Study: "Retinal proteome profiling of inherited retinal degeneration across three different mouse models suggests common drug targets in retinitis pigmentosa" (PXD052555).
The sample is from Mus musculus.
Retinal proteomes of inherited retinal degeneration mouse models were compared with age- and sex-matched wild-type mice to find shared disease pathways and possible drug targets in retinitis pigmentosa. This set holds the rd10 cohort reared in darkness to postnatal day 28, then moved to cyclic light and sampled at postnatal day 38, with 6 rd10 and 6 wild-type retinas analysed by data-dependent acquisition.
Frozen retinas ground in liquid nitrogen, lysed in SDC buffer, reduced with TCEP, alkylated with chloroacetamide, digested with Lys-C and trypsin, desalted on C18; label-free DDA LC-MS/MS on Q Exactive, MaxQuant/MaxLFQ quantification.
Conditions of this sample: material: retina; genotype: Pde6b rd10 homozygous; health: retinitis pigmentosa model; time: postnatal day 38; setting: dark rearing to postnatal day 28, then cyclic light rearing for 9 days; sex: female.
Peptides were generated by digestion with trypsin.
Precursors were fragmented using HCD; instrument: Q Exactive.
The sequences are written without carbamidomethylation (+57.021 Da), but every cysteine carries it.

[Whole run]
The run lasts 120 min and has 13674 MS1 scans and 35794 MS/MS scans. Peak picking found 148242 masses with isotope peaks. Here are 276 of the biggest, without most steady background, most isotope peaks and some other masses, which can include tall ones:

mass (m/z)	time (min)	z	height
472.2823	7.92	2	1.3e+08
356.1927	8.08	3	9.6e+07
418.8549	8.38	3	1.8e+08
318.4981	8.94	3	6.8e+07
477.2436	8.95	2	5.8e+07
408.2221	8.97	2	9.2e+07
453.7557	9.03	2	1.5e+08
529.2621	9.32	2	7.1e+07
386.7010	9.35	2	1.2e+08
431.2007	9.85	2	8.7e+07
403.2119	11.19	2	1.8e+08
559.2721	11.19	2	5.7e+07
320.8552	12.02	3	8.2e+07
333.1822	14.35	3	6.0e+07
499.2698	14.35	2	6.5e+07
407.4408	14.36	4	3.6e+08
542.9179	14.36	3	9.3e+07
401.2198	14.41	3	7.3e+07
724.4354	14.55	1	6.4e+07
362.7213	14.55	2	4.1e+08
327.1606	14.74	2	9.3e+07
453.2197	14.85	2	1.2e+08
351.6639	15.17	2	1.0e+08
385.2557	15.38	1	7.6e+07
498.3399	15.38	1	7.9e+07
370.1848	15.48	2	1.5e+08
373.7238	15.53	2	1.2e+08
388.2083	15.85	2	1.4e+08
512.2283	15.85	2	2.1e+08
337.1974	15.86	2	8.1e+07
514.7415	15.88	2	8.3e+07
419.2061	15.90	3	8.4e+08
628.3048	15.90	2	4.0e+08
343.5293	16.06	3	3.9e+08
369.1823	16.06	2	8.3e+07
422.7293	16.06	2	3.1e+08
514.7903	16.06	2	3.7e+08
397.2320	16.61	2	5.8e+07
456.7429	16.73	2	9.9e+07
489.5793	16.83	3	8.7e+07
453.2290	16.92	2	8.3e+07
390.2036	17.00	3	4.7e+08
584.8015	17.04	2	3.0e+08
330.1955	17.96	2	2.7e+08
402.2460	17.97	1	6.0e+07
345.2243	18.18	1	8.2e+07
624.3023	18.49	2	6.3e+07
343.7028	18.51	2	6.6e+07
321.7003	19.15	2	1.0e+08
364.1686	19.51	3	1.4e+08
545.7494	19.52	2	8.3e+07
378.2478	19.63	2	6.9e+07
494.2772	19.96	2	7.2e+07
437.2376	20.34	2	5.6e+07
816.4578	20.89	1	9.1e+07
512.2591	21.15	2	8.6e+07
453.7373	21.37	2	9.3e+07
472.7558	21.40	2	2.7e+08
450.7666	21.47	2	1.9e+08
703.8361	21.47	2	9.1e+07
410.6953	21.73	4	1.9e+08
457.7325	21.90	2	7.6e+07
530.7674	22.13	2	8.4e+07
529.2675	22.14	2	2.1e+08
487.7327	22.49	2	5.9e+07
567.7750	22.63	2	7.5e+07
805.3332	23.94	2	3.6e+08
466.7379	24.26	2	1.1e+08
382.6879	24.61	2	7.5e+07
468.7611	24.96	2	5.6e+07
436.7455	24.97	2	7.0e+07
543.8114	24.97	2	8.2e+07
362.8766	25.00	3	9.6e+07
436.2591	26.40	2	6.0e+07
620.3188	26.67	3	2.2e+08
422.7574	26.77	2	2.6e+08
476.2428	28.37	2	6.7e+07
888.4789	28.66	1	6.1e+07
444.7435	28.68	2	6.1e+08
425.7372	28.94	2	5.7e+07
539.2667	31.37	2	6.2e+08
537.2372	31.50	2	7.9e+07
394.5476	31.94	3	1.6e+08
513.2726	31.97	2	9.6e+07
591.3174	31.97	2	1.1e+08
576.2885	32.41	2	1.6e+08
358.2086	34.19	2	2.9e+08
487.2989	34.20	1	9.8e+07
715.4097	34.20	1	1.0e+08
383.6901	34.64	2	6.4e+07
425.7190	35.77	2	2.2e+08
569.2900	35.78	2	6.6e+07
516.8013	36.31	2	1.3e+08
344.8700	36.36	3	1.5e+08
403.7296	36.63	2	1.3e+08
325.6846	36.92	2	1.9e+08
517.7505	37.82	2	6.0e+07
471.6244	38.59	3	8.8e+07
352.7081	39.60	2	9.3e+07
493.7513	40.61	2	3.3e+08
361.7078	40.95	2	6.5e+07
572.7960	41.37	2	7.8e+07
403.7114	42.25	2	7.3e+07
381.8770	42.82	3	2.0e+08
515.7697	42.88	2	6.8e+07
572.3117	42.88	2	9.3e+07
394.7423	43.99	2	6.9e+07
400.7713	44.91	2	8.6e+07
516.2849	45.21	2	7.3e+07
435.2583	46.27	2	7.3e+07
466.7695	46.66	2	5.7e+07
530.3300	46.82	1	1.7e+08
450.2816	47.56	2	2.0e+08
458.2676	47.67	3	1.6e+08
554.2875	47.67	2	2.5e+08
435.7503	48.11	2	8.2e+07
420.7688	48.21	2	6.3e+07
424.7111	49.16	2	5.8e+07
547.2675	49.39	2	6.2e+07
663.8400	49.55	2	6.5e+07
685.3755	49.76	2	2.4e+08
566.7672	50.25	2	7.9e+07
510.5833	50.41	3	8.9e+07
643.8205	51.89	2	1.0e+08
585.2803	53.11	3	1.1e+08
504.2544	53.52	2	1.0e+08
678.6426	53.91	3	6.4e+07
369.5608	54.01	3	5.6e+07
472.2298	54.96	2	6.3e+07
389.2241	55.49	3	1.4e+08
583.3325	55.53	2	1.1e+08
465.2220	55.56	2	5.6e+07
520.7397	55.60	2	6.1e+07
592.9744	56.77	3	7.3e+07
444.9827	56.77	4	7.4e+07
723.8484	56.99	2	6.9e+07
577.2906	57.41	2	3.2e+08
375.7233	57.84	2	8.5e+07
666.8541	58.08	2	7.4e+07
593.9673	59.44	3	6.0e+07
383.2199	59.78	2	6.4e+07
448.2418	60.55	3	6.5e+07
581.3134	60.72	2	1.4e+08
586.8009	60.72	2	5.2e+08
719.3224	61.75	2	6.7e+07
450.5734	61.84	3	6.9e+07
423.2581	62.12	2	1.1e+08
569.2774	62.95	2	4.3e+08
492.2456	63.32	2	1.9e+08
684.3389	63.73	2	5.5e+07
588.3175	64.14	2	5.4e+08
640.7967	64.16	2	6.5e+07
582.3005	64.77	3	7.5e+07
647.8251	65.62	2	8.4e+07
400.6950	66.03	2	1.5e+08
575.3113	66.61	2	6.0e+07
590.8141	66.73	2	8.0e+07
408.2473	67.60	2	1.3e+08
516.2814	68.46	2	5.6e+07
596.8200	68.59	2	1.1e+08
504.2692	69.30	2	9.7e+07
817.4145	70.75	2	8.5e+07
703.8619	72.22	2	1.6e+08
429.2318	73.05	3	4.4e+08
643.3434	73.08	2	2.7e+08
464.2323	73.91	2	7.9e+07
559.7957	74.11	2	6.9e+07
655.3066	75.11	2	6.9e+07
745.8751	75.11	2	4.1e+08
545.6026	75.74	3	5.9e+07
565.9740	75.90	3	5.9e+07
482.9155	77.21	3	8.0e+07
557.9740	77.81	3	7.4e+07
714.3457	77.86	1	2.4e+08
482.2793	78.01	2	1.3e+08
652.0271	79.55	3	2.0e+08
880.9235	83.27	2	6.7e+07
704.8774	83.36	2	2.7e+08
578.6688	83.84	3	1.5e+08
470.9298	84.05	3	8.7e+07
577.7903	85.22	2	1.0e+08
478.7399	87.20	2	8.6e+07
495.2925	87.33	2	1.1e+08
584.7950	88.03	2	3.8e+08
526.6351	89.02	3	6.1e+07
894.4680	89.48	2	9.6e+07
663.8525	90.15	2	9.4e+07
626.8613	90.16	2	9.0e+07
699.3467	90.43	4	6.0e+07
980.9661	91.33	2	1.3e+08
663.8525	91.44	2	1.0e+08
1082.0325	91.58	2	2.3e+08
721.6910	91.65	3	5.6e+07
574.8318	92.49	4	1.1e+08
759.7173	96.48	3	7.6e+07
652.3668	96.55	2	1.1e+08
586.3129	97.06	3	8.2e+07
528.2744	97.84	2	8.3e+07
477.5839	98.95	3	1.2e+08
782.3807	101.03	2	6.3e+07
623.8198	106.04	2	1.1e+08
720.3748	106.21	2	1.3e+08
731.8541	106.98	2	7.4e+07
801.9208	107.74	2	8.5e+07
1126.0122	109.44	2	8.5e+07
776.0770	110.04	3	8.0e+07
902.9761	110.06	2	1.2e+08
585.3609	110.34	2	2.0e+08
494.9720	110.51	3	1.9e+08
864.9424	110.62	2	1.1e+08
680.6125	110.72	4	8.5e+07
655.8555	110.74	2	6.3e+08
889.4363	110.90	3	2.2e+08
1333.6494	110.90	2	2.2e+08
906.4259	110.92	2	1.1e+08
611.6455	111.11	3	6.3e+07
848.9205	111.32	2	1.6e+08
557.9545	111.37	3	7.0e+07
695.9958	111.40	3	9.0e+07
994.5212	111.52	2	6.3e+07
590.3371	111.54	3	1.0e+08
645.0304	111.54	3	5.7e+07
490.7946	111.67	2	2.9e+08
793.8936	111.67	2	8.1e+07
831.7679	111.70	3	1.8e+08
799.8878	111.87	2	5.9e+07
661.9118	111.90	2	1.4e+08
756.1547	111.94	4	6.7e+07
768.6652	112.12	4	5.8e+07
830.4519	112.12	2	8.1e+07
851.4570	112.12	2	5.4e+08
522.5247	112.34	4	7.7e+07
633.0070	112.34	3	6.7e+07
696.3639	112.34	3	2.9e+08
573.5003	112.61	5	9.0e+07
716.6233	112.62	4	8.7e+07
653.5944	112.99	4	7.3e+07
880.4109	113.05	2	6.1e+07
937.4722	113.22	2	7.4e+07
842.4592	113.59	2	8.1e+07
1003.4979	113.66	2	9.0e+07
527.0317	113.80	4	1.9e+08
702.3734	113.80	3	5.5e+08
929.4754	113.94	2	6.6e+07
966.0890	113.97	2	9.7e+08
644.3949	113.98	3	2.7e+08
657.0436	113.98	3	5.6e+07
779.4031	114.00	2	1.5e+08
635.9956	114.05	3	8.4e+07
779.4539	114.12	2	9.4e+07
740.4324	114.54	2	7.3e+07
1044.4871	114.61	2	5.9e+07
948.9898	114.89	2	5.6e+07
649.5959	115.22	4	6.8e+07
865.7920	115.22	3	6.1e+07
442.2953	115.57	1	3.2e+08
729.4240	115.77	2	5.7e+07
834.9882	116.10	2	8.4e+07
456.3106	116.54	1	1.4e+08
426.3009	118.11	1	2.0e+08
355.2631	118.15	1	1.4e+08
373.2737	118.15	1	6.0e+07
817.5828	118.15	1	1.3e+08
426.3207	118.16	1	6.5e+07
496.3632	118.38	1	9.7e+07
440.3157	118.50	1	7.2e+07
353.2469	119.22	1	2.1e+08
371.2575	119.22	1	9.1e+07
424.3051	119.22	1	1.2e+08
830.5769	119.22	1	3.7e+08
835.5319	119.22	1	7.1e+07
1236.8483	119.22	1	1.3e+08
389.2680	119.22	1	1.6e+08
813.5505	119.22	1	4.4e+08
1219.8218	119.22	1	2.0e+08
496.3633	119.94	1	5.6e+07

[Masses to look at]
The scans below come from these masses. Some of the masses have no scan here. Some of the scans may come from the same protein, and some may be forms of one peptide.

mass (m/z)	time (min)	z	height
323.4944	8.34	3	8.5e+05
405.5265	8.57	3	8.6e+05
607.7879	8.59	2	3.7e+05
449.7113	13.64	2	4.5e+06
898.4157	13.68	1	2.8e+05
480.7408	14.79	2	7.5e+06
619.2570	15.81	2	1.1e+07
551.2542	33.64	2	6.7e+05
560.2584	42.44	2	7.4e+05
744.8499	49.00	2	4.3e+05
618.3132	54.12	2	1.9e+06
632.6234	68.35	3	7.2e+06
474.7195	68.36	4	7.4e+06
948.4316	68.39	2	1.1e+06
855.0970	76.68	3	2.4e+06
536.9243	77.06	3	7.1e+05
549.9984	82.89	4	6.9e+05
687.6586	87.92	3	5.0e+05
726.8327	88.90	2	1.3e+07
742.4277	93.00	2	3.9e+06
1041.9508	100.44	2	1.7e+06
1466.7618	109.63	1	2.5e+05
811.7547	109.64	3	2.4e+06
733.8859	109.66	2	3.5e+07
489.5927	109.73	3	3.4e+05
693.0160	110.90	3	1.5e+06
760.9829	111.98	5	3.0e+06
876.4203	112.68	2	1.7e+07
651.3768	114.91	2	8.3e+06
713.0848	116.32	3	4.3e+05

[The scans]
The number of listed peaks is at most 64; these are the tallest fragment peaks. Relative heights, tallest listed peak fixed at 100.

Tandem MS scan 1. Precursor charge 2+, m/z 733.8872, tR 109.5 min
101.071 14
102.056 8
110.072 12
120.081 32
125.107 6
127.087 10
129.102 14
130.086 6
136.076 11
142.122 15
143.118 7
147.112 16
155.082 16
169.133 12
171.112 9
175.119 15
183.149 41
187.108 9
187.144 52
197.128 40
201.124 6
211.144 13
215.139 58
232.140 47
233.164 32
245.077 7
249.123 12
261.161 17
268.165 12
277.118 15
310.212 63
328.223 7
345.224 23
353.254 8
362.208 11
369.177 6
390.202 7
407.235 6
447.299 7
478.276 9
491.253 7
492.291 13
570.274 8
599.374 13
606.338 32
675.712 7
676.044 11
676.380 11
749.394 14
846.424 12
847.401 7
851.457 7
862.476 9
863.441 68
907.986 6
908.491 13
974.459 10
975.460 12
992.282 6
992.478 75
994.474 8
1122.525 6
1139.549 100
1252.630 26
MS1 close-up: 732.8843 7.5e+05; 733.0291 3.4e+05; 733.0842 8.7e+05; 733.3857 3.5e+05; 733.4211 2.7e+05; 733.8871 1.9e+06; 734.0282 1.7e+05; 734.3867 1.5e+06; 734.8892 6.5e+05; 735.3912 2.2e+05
Identified fragments: 101.071 immonium Q | 102.056 immonium E | 120.081 immonium F | 143.118 int. LG-CO | 171.112 int. LG | 175.119 y1 | 187.144 a2 | 197.128 b2-H2O | 215.139 b2 | 232.140 y2 | 233.164 int. IF-CO | 249.123 int. FE-CO | 261.161 int. IF | 277.118 int. FE | 310.212 b3-H2O | 328.223 b3 | 345.224 y3 | 362.208 int. TIF | 390.202 int. IFE | 491.253 int. TIFE | 492.291 y4 | 570.274 y9++ | 606.338 y5 | 863.441 y7 | 974.459 y8-H2O | 975.460 y8-H2O isotope | 992.478 y8 | 1139.549 y9 | 1252.630 y10
Plausible peptides:
* LTIFEQENFLGR	99%
From: Beta-crystallin A4 (Cryba4, Q9JJV0)

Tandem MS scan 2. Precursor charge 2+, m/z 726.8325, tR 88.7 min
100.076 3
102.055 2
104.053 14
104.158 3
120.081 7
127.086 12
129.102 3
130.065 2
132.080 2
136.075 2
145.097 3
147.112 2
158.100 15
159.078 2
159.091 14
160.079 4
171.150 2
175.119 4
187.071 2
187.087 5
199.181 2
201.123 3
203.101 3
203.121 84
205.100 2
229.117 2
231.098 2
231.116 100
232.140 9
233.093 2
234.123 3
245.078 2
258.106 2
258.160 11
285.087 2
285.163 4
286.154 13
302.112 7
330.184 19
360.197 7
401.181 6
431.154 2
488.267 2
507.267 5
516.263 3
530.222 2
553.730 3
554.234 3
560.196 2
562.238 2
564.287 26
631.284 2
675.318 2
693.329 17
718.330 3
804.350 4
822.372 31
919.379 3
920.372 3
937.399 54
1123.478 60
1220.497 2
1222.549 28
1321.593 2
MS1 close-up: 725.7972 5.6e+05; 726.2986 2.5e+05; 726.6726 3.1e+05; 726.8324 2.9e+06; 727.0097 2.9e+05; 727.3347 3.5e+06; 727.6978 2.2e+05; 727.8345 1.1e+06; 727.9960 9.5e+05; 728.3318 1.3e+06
Identified fragments: 102.055 immonium E | 104.053 immonium M | 120.081 immonium F | 159.078 int. EG-CO | 159.091 immonium W | 175.119 y1 | 187.071 int. EG | 203.121 a2 | 231.116 b2 | 232.140 y2 | 245.078 int. DE | 258.160 int. VW-CO | 286.154 int. VW | 302.112 int. WD | 330.184 b3 | 360.197 y3 | 401.181 int. VWD | 431.154 int. WDE | 488.267 a4 | 507.267 y4 | 516.263 b4 | 530.222 int. VWDE | 553.730 y9-NH3++ | 554.234 y9-NH3++ isotope | 560.196 int. WDEE | 562.238 y9++ | 564.287 y5 | 631.284 b5 | 675.318 y6-H2O | 693.329 y6 | 822.372 y7 | 919.379 y8-H2O | 920.372 y8-NH3 | 937.399 y8 | 1123.478 y9 | 1222.549 y10
Plausible peptides:
* MVVWDEEGFQGR	99%
From: Beta-crystallin A4 (Cryba4, Q9JJV0)

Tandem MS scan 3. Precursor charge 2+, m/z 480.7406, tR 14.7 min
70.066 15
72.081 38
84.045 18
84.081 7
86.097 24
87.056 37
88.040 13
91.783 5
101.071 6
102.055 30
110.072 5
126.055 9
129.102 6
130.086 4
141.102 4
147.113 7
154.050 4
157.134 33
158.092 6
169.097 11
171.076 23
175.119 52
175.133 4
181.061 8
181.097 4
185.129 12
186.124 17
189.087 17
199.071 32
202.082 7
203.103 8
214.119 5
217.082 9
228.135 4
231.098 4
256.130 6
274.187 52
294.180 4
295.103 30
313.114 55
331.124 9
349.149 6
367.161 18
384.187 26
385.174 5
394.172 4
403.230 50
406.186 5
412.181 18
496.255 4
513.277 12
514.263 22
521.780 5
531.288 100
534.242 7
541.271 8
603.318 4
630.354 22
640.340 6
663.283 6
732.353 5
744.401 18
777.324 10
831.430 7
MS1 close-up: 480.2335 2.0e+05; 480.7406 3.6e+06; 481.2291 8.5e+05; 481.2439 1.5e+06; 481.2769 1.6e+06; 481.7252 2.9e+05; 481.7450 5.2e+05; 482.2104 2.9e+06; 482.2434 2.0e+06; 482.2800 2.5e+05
Identified fragments: 72.081 immonium V | 84.045 immonium E-H2O | 87.056 immonium N | 101.071 immonium Q | 102.055 a1 | 158.092 y1-NH3 | 175.119 y1 | 186.124 int. NV-CO | 189.087 a2 | 199.071 b2-H2O | 202.082 int. SN | 214.119 int. NV | 217.082 b2 | 228.135 int. VQ | 274.187 y2 | 313.114 b3-H2O | 331.124 b3 | 403.230 y3 | 412.181 b4-H2O | 513.277 y4-H2O | 514.263 y4-NH3 | 531.288 y4 | 630.354 y5 | 744.401 y6 | 831.430 y7
Plausible peptides:
* ESNVQEVR	99%
From: Serine/threonine-protein phosphatase 2A catalytic subunit beta isoform (Ppp2cb, P62715) (or a close relative)

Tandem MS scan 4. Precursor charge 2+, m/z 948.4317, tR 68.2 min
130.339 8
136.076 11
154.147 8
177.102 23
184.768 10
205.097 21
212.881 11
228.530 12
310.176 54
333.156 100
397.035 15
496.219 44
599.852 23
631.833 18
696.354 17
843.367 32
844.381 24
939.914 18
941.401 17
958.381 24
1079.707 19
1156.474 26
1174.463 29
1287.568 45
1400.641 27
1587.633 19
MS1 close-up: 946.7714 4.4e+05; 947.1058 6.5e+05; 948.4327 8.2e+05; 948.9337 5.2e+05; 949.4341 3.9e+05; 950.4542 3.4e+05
Identified fragments: 136.076 immonium Y | 177.102 a2 | 205.097 b2 | 310.176 y2 | 333.156 b3 | 496.219 b4 | 843.367 y7 | 939.914 precursor-NH3++ | 1156.474 y10-H2O | 1174.463 y10 | 1287.568 y11 | 1400.641 y12
Plausible peptides:
* GFQYILESDHHSGDYK	90%
From: Beta-crystallin A4 (Cryba4, Q9JJV0)

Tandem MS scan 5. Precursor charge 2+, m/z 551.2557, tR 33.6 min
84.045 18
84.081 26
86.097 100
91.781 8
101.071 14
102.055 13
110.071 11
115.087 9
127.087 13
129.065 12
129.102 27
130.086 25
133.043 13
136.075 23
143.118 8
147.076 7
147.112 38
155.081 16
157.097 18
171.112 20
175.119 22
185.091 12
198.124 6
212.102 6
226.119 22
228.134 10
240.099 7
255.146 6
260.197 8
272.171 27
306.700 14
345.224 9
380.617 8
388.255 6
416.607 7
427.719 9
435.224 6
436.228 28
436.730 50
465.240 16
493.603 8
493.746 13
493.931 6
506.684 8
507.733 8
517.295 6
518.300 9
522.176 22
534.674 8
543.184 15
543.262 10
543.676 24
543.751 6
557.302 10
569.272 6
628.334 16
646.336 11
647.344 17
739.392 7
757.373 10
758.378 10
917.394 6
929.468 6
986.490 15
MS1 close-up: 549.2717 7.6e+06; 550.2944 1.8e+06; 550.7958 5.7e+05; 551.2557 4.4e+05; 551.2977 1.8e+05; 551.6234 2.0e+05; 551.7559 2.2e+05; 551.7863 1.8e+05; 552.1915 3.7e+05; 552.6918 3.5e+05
Identified fragments: 84.045 immonium E-H2O | 86.097 immonium L/I | 102.055 immonium E | 133.043 immonium C(cam) | 157.097 a2 | 175.119 y1 | 185.091 b2 | 345.224 y3 | 507.733 y9++ | 557.302 y5 | 628.334 y6 | 757.373 y7
Plausible peptides:
* SPCEAPDGLR	99%
From: Glutamate-rich protein 5 (Erich5, Q8K0S2)

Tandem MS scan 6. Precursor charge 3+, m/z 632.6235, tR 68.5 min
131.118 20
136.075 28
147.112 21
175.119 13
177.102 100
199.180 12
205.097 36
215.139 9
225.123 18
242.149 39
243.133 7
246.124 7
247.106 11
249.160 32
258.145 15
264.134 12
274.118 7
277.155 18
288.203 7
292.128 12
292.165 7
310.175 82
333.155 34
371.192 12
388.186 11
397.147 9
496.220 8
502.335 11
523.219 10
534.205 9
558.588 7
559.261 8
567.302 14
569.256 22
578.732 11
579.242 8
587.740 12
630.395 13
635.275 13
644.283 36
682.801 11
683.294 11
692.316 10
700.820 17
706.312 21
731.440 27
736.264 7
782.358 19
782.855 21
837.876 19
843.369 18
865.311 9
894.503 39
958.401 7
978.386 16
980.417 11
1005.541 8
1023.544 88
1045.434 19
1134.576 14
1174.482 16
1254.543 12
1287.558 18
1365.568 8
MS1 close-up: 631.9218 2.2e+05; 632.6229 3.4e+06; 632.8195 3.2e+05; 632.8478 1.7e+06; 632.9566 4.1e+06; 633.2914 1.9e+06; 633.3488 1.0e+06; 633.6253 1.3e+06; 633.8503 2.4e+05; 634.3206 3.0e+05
The same neutral mass as scan 4, in a different charge state and at about the same time. Recurring here: that scan's b2, b3, b4, y2, y7, y10 and y11.
Identified fragments: 136.075 immonium Y | 147.112 y1 | 177.102 a2 | 205.097 b2 | 215.139 int. LE-CO | 225.123 int. LE-H2O | 243.133 int. LE | 249.160 int. YI-CO | 264.134 int. QY-CO | 277.155 int. YI | 292.128 int. QY | 292.165 y2-H2O | 310.175 y2 | 333.155 b3 | 397.147 int. HSGD | 496.220 b4 | 523.219 y9++ | 569.256 y5 | 578.732 y10-H2O++ | 587.740 y10++ | 635.275 y11-H2O++ | 644.283 y11++ | 692.316 y12-NH3++ | 700.820 y12++ | 706.312 y6 | 782.358 y13++ | 782.855 y13++ isotope | 837.876 y14-NH3++ | 843.369 y7 | 958.401 y8 | 1045.434 y9 | 1174.482 y10 | 1287.558 y11
Plausible peptides:
* GFQYILESDHHSGDYK	99%
From: Beta-crystallin A4 (Cryba4, Q9JJV0)
Looks chimeric with: LQEYTQTILR (2+), giving 175.119 y1 | 242.149 b2 | 288.203 y2 | 371.192 b3 | 502.335 y4 | 630.395 y5 | 731.440 y6 | 894.503 y7 | 1023.544 y8

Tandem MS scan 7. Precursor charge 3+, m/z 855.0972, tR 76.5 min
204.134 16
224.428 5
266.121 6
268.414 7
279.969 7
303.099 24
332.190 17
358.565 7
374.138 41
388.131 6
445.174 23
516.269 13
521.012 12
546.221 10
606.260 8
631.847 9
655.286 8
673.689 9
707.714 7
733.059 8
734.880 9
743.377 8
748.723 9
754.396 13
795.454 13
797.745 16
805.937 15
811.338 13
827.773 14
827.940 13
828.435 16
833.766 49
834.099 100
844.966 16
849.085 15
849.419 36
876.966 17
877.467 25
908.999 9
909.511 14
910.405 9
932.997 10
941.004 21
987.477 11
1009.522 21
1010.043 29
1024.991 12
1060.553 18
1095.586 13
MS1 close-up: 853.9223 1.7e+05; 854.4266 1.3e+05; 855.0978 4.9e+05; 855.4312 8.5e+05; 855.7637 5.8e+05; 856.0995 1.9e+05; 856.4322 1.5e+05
Identified fragments: 204.134 y2 | 303.099 b2 | 332.190 y4 | 374.138 b3 | 445.174 b4 | 516.269 y6 | 546.221 b5 | 754.396 y24+++ | 811.338 b7 | 833.766 precursor-CH4SO+++ | 834.099 precursor-CH4SO+++ isotope | 849.085 precursor-H2O+++ | 849.419 precursor-NH3+++ | 876.966 y19++ | 877.467 y19++ isotope | 908.999 y20-CH4SO++ | 910.405 b8 | 941.004 y20++ | 987.477 b19-NH3++ | 1009.522 y21++ | 1095.586 y23++
Plausible peptides:
* [Acetyl]-MEAATHQVGM[Oxidation]AGPRPVVLSGPSGAGK	90%
From: Guanylate kinase (Guk1, E9Q7K1)

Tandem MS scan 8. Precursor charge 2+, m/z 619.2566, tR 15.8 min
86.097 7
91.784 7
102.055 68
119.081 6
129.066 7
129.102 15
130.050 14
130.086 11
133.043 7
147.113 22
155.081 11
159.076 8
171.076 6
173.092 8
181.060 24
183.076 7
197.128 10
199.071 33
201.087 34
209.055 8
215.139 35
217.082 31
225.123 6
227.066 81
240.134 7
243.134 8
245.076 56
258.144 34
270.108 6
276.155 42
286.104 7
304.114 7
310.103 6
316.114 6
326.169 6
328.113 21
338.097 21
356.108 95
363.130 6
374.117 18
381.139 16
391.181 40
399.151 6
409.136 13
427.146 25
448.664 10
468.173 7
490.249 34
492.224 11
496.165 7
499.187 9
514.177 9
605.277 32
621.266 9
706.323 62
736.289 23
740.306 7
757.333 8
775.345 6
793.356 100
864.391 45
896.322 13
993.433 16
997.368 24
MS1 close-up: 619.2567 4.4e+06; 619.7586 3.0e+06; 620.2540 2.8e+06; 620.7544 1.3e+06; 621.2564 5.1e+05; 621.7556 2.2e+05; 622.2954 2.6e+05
Identified fragments: 102.055 a1 | 129.102 y1-H2O | 130.086 y1-NH3 | 147.113 y1 | 159.076 int. AS | 173.092 int. EA-CO | 183.076 int. EA-H2O | 201.087 int. EA | 217.082 a2 | 227.066 b2-H2O | 245.076 b2 | 258.144 y2-H2O | 276.155 y2 | 286.104 int. STD-H2O | 304.114 int. STD | 316.114 int. DEA | 356.108 b3-H2O | 374.117 b3 | 391.181 y3 | 427.146 b4-H2O | 490.249 y4 | 514.177 b5-H2O | 605.277 y5 | 706.323 y6 | 775.345 y7-H2O | 793.356 y7 | 864.391 y8 | 993.433 y9
Plausible peptides:
* EDEASTDVDEK	99%
From: Monocarboxylate transporter 1 (Slc16a1, P53986)

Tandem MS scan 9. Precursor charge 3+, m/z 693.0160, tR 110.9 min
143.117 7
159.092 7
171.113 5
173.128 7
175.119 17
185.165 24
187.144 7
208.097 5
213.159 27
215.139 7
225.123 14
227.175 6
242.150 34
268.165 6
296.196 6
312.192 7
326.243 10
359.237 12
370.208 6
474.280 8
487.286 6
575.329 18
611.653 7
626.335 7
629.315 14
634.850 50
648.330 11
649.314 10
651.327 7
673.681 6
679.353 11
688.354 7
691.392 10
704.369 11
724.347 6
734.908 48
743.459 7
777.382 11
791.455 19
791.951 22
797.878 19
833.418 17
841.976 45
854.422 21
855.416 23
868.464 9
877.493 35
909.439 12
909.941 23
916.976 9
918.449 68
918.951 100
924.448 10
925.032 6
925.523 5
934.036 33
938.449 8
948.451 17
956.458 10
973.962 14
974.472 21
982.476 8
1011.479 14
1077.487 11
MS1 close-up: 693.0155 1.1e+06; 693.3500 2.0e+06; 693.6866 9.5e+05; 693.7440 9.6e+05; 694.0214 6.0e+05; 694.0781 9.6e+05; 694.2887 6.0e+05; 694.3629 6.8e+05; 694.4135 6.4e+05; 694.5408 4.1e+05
Identified fragments: 159.092 immonium W | 175.119 y1 | 225.123 b2-NH3 | 242.150 b2 | 370.208 b3 | 474.280 y3 | 575.329 y4 | 704.369 y5 | 724.347 y11++ | 797.878 y12++ | 833.418 y6 | 854.422 y13++ | 909.439 y14-H2O++ | 909.941 y14-NH3++ | 918.449 y14++ | 918.951 y14++ isotope | 948.451 y7 | 973.962 y15-NH3++ | 974.472 y15-NH3++ isotope | 982.476 y15++ | 1077.487 y8
Plausible peptides:
* LQQLFRDVEDEETWIR	99%
From: Spectrin alpha chain, non-erythrocytic 1 (Sptan1, P16546)

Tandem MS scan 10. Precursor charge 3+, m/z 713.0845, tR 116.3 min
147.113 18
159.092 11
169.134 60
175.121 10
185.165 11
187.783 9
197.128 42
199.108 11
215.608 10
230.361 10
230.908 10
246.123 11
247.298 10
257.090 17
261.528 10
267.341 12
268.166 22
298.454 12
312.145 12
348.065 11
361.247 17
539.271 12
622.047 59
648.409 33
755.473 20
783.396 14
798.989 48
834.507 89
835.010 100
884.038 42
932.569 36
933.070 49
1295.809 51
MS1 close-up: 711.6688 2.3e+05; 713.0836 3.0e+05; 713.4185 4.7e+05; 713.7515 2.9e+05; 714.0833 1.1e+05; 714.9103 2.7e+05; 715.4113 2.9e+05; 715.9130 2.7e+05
Identified fragments: 147.113 y1 | 159.092 immonium W | 169.134 int. PV-CO | 197.128 int. PV | 246.123 a2 | 268.166 int. PVA | 361.247 y3 | 622.047 y17+++ | 648.409 y11++ | 755.473 y13++ | 798.989 y14++ | 834.507 y15++ | 835.010 y15++ isotope | 884.038 y16++ | 932.569 y17++ | 933.070 y17++ isotope | 1295.809 y11
Plausible peptides:
* WSPVASTLPELVQRLVTIK	90%
From: Dynactin subunit 2 (Dctn2, Q99KJ8)

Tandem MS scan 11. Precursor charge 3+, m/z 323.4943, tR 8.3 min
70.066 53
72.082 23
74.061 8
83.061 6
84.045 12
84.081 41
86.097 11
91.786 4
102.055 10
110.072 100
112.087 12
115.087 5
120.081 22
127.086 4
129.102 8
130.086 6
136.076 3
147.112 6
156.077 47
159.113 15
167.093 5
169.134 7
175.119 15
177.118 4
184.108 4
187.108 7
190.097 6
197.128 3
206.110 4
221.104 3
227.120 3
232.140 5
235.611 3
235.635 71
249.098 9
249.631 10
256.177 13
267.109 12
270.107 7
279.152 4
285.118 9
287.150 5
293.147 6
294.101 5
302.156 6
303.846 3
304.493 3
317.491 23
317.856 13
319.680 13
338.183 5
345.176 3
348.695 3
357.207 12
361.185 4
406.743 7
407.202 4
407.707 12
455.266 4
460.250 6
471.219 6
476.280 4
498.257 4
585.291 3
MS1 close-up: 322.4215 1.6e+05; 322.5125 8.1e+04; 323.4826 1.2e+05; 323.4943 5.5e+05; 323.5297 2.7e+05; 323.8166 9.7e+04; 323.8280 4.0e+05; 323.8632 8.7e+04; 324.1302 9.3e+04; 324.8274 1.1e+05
Identified fragments: 72.082 immonium V | 84.045 immonium E-H2O | 102.055 immonium E | 110.072 immonium H | 112.087 immonium R-NH3 | 120.081 immonium F | 156.077 y1 | 249.631 b4++ | 267.109 y2-H2O | 285.118 y2 | 287.150 b2-NH3 | 293.147 b5++ | 317.491 precursor-H2O+++ | 407.202 b7++ | 471.219 y4 | 498.257 b4 | 585.291 b5
Plausible peptides:
* FRGHSVEH	90%
From: Heat shock 70 kDa protein 12A (Hspa12a, Q8K0U4)

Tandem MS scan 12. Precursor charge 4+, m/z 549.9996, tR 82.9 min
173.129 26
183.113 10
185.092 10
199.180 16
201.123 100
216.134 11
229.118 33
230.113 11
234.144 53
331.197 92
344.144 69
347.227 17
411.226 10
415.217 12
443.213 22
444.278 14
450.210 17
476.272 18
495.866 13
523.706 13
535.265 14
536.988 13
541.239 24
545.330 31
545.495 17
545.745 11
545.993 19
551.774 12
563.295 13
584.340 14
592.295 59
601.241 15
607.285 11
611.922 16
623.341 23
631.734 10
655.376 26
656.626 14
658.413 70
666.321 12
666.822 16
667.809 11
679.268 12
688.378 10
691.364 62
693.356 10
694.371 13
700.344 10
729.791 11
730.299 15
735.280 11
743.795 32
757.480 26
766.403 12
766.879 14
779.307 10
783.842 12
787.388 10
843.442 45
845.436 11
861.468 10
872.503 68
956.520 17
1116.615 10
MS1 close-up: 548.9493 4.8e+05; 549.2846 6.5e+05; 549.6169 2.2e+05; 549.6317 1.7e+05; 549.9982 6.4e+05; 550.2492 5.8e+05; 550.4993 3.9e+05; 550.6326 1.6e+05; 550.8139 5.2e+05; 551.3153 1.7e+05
Identified fragments: 216.134 y2-H2O | 230.113 b2 | 234.144 y2 | 347.227 y3 | 476.272 y4 | 545.495 precursor-H2O++++ | 545.745 precursor-NH3++++ | 545.993 precursor-NH3++++ isotope | 623.341 y5 | 694.371 y6 | 783.842 y13++
Plausible peptides:
* QTTVSNSQQAYQEAFEISK + a calcium ion in place of two protons (+37.947 Da) (site open)	40%
From: 14-3-3 protein beta/alpha (Ywhab, Q9CQV8), if the peptide is right

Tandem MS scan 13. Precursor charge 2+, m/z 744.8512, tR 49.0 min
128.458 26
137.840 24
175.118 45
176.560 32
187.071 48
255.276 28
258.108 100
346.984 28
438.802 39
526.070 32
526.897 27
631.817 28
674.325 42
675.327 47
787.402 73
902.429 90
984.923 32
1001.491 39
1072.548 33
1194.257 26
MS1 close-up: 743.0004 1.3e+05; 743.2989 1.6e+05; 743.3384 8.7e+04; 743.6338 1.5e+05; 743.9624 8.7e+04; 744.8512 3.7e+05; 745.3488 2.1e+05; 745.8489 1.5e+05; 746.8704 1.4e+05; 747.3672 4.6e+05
Identified fragments: 175.118 y1 | 258.108 int. GEA | 674.325 y8 | 787.402 y9 | 902.429 y10 | 1001.491 y11 | 1072.548 y12
Plausible peptides:
* ETGEAVDLGAAGAGDR	90%
From: Glutamate-rich protein 5 (Erich5, Q8K0S2)

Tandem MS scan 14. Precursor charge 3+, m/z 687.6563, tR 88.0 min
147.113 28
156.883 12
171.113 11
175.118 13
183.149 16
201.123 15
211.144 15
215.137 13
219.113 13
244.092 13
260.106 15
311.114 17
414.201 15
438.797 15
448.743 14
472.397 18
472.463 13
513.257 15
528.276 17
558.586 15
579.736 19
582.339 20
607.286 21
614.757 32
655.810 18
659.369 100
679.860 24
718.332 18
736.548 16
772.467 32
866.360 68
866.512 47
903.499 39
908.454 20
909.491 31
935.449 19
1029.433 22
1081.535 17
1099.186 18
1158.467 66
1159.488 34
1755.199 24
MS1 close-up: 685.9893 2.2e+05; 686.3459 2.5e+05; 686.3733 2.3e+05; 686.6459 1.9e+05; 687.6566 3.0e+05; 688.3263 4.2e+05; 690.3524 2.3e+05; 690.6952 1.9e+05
Identified fragments: 147.113 y1 | 171.113 int. LG | 244.092 int. GEG | 579.736 b10++ | 607.286 b5 | 655.810 y12++ | 659.369 y7 | 772.467 y8 | 866.360 b8 | 903.499 y9 | 1029.433 b9 | 1158.467 b10
Plausible peptides:
* RTGYESGDYEMLGEGLGVK	90%
From: Dynactin subunit 2 (Dctn2, Q99KJ8)

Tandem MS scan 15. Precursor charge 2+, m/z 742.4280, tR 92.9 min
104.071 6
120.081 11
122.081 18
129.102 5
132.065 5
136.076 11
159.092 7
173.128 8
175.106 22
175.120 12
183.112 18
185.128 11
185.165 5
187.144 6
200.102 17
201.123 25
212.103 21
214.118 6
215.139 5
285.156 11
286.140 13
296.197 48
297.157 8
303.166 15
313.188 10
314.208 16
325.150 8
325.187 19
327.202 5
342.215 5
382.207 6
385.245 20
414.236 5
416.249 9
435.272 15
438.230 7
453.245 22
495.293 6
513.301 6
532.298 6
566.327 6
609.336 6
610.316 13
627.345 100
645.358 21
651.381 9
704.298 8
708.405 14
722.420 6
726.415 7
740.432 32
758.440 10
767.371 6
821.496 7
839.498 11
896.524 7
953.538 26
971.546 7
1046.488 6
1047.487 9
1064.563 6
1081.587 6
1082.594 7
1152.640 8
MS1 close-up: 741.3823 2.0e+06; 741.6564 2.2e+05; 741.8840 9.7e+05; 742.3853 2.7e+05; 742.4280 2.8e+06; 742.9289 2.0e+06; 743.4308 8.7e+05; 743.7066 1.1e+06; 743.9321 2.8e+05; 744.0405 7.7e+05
Identified fragments: none
Plausible peptides: unidentified

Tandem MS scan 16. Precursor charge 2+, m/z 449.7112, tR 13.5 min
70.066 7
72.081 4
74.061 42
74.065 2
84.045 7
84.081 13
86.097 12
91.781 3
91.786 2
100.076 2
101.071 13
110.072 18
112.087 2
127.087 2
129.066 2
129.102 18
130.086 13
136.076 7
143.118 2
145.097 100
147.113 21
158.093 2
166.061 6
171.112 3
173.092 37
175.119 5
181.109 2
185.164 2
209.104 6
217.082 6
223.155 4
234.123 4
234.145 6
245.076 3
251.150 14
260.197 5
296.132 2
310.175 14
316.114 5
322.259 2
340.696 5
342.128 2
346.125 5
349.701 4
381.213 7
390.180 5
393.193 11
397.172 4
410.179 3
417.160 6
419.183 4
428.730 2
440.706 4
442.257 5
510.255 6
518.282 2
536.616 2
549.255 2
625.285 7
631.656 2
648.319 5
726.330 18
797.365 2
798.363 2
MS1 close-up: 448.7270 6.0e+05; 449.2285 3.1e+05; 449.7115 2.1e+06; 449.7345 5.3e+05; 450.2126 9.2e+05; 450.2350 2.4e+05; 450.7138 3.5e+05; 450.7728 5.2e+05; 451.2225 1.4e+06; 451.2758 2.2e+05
Identified fragments: 74.061 a1 | 84.045 immonium E-H2O | 84.081 immonium K-NH3 | 129.102 y1-H2O | 130.086 y1-NH3 | 136.076 immonium Y | 145.097 a2 | 147.113 y1 | 173.092 b2 | 217.082 int. TD | 245.076 int. DE | 310.175 y2 | 316.114 int. DEA | 346.125 int. TDE | 381.213 y3 | 390.180 y7-H2O++ | 417.160 int. ATDE | 440.706 precursor-H2O++ | 510.255 y4 | 625.285 y5 | 726.330 y6 | 797.365 y7
Plausible peptides:
* TATDEAYK	99%
From: Spectrin alpha chain, non-erythrocytic 1 (Sptan1, P16546)

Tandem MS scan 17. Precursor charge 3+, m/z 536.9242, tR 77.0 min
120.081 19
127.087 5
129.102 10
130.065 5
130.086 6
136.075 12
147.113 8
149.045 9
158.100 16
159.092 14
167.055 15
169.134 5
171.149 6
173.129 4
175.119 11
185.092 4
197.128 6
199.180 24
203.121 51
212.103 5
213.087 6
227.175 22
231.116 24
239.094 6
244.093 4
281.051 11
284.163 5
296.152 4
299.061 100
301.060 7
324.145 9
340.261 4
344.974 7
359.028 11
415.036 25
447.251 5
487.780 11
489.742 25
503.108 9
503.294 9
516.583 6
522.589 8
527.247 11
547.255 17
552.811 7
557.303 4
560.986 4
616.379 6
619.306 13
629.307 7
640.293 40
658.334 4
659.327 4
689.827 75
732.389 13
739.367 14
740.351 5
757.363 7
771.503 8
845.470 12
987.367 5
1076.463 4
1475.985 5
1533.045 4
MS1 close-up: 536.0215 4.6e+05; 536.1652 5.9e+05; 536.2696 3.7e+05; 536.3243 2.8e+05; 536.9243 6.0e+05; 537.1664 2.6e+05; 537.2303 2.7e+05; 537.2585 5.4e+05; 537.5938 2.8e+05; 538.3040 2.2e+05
Against scan 2, the neutral mass is about 156.10 Da heavier. The peaks in common include that scan's b2 and y1. Shifted by that mass, divided by the ion's charge: that scan's y9++ to 640.293 (y10++ here).
Identified fragments: 120.081 immonium F | 159.092 immonium W | 175.119 y1 | 203.121 a2 | 231.116 b2 | 489.742 y8++ | 547.255 y9++ | 640.293 y10++ | 689.827 y11++ | 739.367 y12++
Plausible peptides:
* MVVWDEEGFQGRR	99%
From: Beta-crystallin A4 (Cryba4, Q9JJV0)

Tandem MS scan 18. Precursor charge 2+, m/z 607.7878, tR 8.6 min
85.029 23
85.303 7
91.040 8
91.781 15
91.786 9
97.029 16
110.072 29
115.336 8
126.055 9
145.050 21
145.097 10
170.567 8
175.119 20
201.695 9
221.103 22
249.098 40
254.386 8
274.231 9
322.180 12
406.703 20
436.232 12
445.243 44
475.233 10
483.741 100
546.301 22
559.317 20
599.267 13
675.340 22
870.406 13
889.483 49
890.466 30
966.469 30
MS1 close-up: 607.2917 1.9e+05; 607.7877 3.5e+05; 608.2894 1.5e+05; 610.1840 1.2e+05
Identified fragments: 110.072 immonium H | 175.119 y1 | 221.103 a2 | 249.098 b2 | 406.703 y7++ | 475.233 y9-NH3++ | 483.741 y9++ | 546.301 y5 | 599.267 precursor-NH3++ | 675.340 y6 | 966.469 y9
Plausible peptides:
* [Gln->pyro-Glu]-QHPGHETAAQR	99%
From: Inosine-5'-monophosphate dehydrogenase (Impdh1, F7DEU6)

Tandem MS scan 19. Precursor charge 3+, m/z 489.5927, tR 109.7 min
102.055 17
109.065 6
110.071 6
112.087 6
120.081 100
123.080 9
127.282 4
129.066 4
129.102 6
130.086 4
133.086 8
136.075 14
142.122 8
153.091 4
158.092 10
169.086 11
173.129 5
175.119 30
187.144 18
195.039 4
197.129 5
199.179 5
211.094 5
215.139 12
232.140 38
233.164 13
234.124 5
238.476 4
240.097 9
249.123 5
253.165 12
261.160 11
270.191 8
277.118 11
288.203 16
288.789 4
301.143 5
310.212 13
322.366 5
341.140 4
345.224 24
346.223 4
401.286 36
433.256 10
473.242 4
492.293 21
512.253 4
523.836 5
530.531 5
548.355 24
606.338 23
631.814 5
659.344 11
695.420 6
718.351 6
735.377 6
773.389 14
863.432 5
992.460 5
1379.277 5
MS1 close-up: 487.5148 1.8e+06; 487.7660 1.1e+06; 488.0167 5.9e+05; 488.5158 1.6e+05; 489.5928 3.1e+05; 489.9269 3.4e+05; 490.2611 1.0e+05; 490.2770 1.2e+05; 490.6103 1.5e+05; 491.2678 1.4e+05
Same neutral mass as scan 1, at another charge and at about the same time. Recurring here: scan 1's b2, y1, y2, y3, y4, y5 and y7.
Identified fragments: 102.055 immonium E | 112.087 immonium R-NH3 | 120.081 immonium F | 158.092 y1-NH3 | 175.119 y1 | 187.144 a2 | 197.129 b2-H2O | 215.139 b2 | 232.140 y2 | 233.164 int. IF-CO | 249.123 int. FE-CO | 261.160 int. IF | 277.118 int. FE | 310.212 b3-H2O | 345.224 y3 | 492.293 y4 | 606.338 y5 | 718.351 y6-NH3 | 735.377 y6 | 863.432 y7
Plausible peptides:
* LTIFEQENFLGR	99%
From: Beta-crystallin A4 (Cryba4, Q9JJV0)
Looks chimeric with: IRYPENFFLLR (3+), giving 270.191 b2 | 288.203 y2 | 401.286 y3 | 433.256 b3 | 548.355 y4 | 695.420 y5 | 773.389 b6

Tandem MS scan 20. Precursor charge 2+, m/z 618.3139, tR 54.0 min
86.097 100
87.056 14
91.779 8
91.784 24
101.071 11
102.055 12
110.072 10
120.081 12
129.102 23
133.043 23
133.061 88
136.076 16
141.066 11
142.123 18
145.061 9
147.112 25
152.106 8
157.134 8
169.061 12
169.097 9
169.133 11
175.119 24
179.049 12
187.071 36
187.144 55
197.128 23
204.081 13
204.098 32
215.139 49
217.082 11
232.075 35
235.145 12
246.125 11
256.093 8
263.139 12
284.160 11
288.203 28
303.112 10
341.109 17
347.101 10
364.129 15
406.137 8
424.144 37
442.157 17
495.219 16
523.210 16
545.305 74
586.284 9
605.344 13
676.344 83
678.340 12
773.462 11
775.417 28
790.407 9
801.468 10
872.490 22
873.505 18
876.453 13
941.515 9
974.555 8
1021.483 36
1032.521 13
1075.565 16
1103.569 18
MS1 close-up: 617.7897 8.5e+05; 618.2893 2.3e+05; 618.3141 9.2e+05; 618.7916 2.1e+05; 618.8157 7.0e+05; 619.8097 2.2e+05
Identified fragments: 86.097 immonium L/I | 87.056 immonium N | 120.081 immonium F | 133.043 immonium C(cam) | 133.061 y1 | 187.071 y2-NH3 | 187.144 a2 | 197.128 b2-H2O | 204.098 y2 | 215.139 b2 | 284.160 b3-H2O | 303.112 int. ACA | 347.101 y3-NH3 | 364.129 y3 | 605.344 b5 | 773.462 a7 | 801.468 b7 | 872.490 b8 | 1021.483 y9 | 1032.521 b9 | 1075.565 a10 | 1103.569 b10
Plausible peptides:
* LTSFRPVACAN	99%
From: Beta-crystallin A4 (Cryba4, Q9JJV0)

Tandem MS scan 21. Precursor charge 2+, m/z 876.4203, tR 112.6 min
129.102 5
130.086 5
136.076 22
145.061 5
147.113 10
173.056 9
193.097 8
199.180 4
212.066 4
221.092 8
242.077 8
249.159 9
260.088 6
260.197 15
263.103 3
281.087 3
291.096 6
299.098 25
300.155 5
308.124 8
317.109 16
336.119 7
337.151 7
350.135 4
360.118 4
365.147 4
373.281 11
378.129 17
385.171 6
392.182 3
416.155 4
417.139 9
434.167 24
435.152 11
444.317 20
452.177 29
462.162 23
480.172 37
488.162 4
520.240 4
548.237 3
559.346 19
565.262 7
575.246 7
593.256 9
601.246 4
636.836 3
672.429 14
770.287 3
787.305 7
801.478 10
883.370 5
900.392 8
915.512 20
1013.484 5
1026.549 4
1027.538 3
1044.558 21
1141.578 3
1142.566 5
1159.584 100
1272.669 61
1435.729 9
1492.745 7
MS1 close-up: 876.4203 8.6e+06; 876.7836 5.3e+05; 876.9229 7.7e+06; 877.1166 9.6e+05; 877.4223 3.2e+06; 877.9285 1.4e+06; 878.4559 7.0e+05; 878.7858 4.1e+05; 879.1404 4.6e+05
Identified fragments: 129.102 y1-H2O | 130.086 y1-NH3 | 136.076 immonium Y | 145.061 a2 | 147.113 y1 | 173.056 b2 | 193.097 int. GY-CO | 221.092 int. GY | 242.077 b3-H2O | 260.088 b3 | 260.197 y2 | 299.098 b4-H2O | 300.155 int. LDA | 308.124 int. SGY | 317.109 b4 | 365.147 int. GSGY | 373.281 y3 | 392.182 int. YID | 444.317 y4 | 452.177 a5 | 462.162 b5-H2O | 480.172 b5 | 488.162 int. DENE | 559.346 y5 | 565.262 a6 | 575.246 b6-H2O | 593.256 b6 | 636.836 y11++ | 672.429 y6 | 801.478 y7 | 915.512 y8 | 1026.549 y9-H2O | 1027.538 y9-NH3 | 1044.558 y9 | 1141.578 y10-H2O | 1142.566 y10-NH3 | 1159.584 y10 | 1272.669 y11 | 1435.729 y12 | 1492.745 y13
Plausible peptides:
* DGSGYIDENELDALLK	99%
From: Calretinin (Calb2, Q08331)

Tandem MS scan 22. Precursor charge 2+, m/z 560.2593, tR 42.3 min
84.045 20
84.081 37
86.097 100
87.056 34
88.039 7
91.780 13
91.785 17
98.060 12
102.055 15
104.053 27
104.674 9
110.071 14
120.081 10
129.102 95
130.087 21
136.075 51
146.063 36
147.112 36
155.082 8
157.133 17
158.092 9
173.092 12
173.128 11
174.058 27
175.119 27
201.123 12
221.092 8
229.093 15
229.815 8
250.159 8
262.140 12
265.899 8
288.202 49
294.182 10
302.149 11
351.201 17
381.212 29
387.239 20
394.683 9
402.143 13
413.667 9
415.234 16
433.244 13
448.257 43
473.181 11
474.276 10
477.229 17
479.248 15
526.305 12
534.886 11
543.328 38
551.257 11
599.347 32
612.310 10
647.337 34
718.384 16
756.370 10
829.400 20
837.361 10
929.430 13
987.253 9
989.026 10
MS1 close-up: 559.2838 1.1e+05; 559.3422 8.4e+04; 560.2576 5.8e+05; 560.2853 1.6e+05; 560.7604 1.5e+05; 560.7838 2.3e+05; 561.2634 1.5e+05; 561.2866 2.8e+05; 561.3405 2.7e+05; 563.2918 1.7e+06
Identified fragments: 84.045 immonium E-H2O | 84.081 immonium K-NH3 | 86.097 immonium L/I | 87.056 immonium N | 102.055 immonium E | 104.053 immonium M | 129.102 y1-H2O | 130.087 y1-NH3 | 146.063 a1 | 147.112 y1 | 174.058 b1 | 402.143 b3 | 473.181 b4 | 477.229 y4 | 551.257 precursor-H2O++ | 647.337 y6 | 929.430 y9-NH3
Plausible peptides:
* [Acetyl]-MNNAGLNSEK	99%
From: Bleomycin hydrolase (Blmh, Q8R016)

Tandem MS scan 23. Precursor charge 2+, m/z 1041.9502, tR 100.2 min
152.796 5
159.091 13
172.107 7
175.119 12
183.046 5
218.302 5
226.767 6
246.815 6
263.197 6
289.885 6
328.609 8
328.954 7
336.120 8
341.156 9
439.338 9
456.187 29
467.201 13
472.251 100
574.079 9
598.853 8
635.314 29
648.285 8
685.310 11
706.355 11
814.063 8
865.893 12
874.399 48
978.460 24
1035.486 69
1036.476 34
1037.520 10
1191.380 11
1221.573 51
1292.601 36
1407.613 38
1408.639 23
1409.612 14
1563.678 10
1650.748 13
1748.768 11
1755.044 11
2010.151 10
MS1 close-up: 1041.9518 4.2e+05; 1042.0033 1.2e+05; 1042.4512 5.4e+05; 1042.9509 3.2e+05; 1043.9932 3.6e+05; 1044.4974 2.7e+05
Identified fragments: 159.091 immonium W | 175.119 y1 | 336.120 b3 | 456.187 int. PGWD | 472.251 y4 | 635.314 y5 | 706.355 y6 | 865.893 y16-NH3++ | 874.399 y16++ | 978.460 y9 | 1035.486 y10 | 1221.573 y11 | 1292.601 y12 | 1407.613 y13 | 1650.748 y15
Plausible peptides:
* GDYPGWDAWGGNTAYPAER	99%
From: Beta-crystallin A4 (Cryba4, Q9JJV0)

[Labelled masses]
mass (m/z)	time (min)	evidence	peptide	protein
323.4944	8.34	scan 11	FRGHSVEH	Hspa12a
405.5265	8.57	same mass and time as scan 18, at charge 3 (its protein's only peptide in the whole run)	[Gln->pyro-Glu]-QHPGHETAAQR	Impdh1 (rests on one peptide)
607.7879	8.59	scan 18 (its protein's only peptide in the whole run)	[Gln->pyro-Glu]-QHPGHETAAQR	Impdh1 (rests on one peptide)
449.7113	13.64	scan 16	TATDEAYK	Sptan1
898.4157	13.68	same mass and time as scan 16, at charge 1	TATDEAYK	Sptan1
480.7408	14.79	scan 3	ESNVQEVR	Ppp2cb (or a close relative)
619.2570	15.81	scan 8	EDEASTDVDEK	Slc16a1
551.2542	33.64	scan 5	SPCEAPDGLR	Erich5
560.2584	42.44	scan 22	[Acetyl]-MNNAGLNSEK	Blmh
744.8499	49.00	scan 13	ETGEAVDLGAAGAGDR	Erich5
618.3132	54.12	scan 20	LTSFRPVACAN	Cryba4
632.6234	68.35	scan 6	GFQYILESDHHSGDYK	Cryba4
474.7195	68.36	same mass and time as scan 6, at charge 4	GFQYILESDHHSGDYK	Cryba4
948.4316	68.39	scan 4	GFQYILESDHHSGDYK	Cryba4
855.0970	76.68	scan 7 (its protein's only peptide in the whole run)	[Acetyl]-MEAATHQVGM[Oxidation]AGPRPVVLSGPSGAGK	Guk1 (rests on one peptide)
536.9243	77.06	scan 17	MVVWDEEGFQGRR	Cryba4
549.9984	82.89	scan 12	QTTVSNSQQAYQEAFEISK plus a calcium ion in place of two protons (+37.947 Da), site not determined (only a guess)	Ywhab, if the peptide is right
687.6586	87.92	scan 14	RTGYESGDYEMLGEGLGVK	Dctn2
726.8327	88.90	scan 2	MVVWDEEGFQGR	Cryba4
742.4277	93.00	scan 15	unassigned	-
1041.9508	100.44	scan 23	GDYPGWDAWGGNTAYPAER	Cryba4
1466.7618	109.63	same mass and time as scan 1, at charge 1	LTIFEQENFLGR	Cryba4
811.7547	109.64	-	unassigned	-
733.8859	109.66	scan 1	LTIFEQENFLGR	Cryba4
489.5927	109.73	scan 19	LTIFEQENFLGR	Cryba4
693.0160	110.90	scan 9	LQQLFRDVEDEETWIR	Sptan1
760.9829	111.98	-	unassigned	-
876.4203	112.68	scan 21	DGSGYIDENELDALLK	Calb2
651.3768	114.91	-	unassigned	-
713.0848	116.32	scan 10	WSPVASTLPELVQRLVTIK	Dctn2

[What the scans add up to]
- Scans 1, 2, 4, 6, 17, 19, 20 and 23: 6 peptides of Beta-crystallin A4 (Cryba4, Q9JJV0). These scans cover residues 14-26, 72-101, 107-118 and 159-174 of its 196 residues.
- Scans 5 and 13: 2 peptides of Glutamate-rich protein 5 (Erich5, Q8K0S2). These scans cover residues 269-278 and 345-360 of its 362 residues.
- Scans 9 and 16: 2 peptides of Spectrin alpha chain, non-erythrocytic 1 (Sptan1, P16546). These scans cover residues 595-602 and 786-801 of its 2472 residues.
- Scans 10 and 14: 2 peptides of Dynactin subunit 2 (Dctn2, Q99KJ8). These scans cover residues 78-96 and 320-338 of its 402 residues.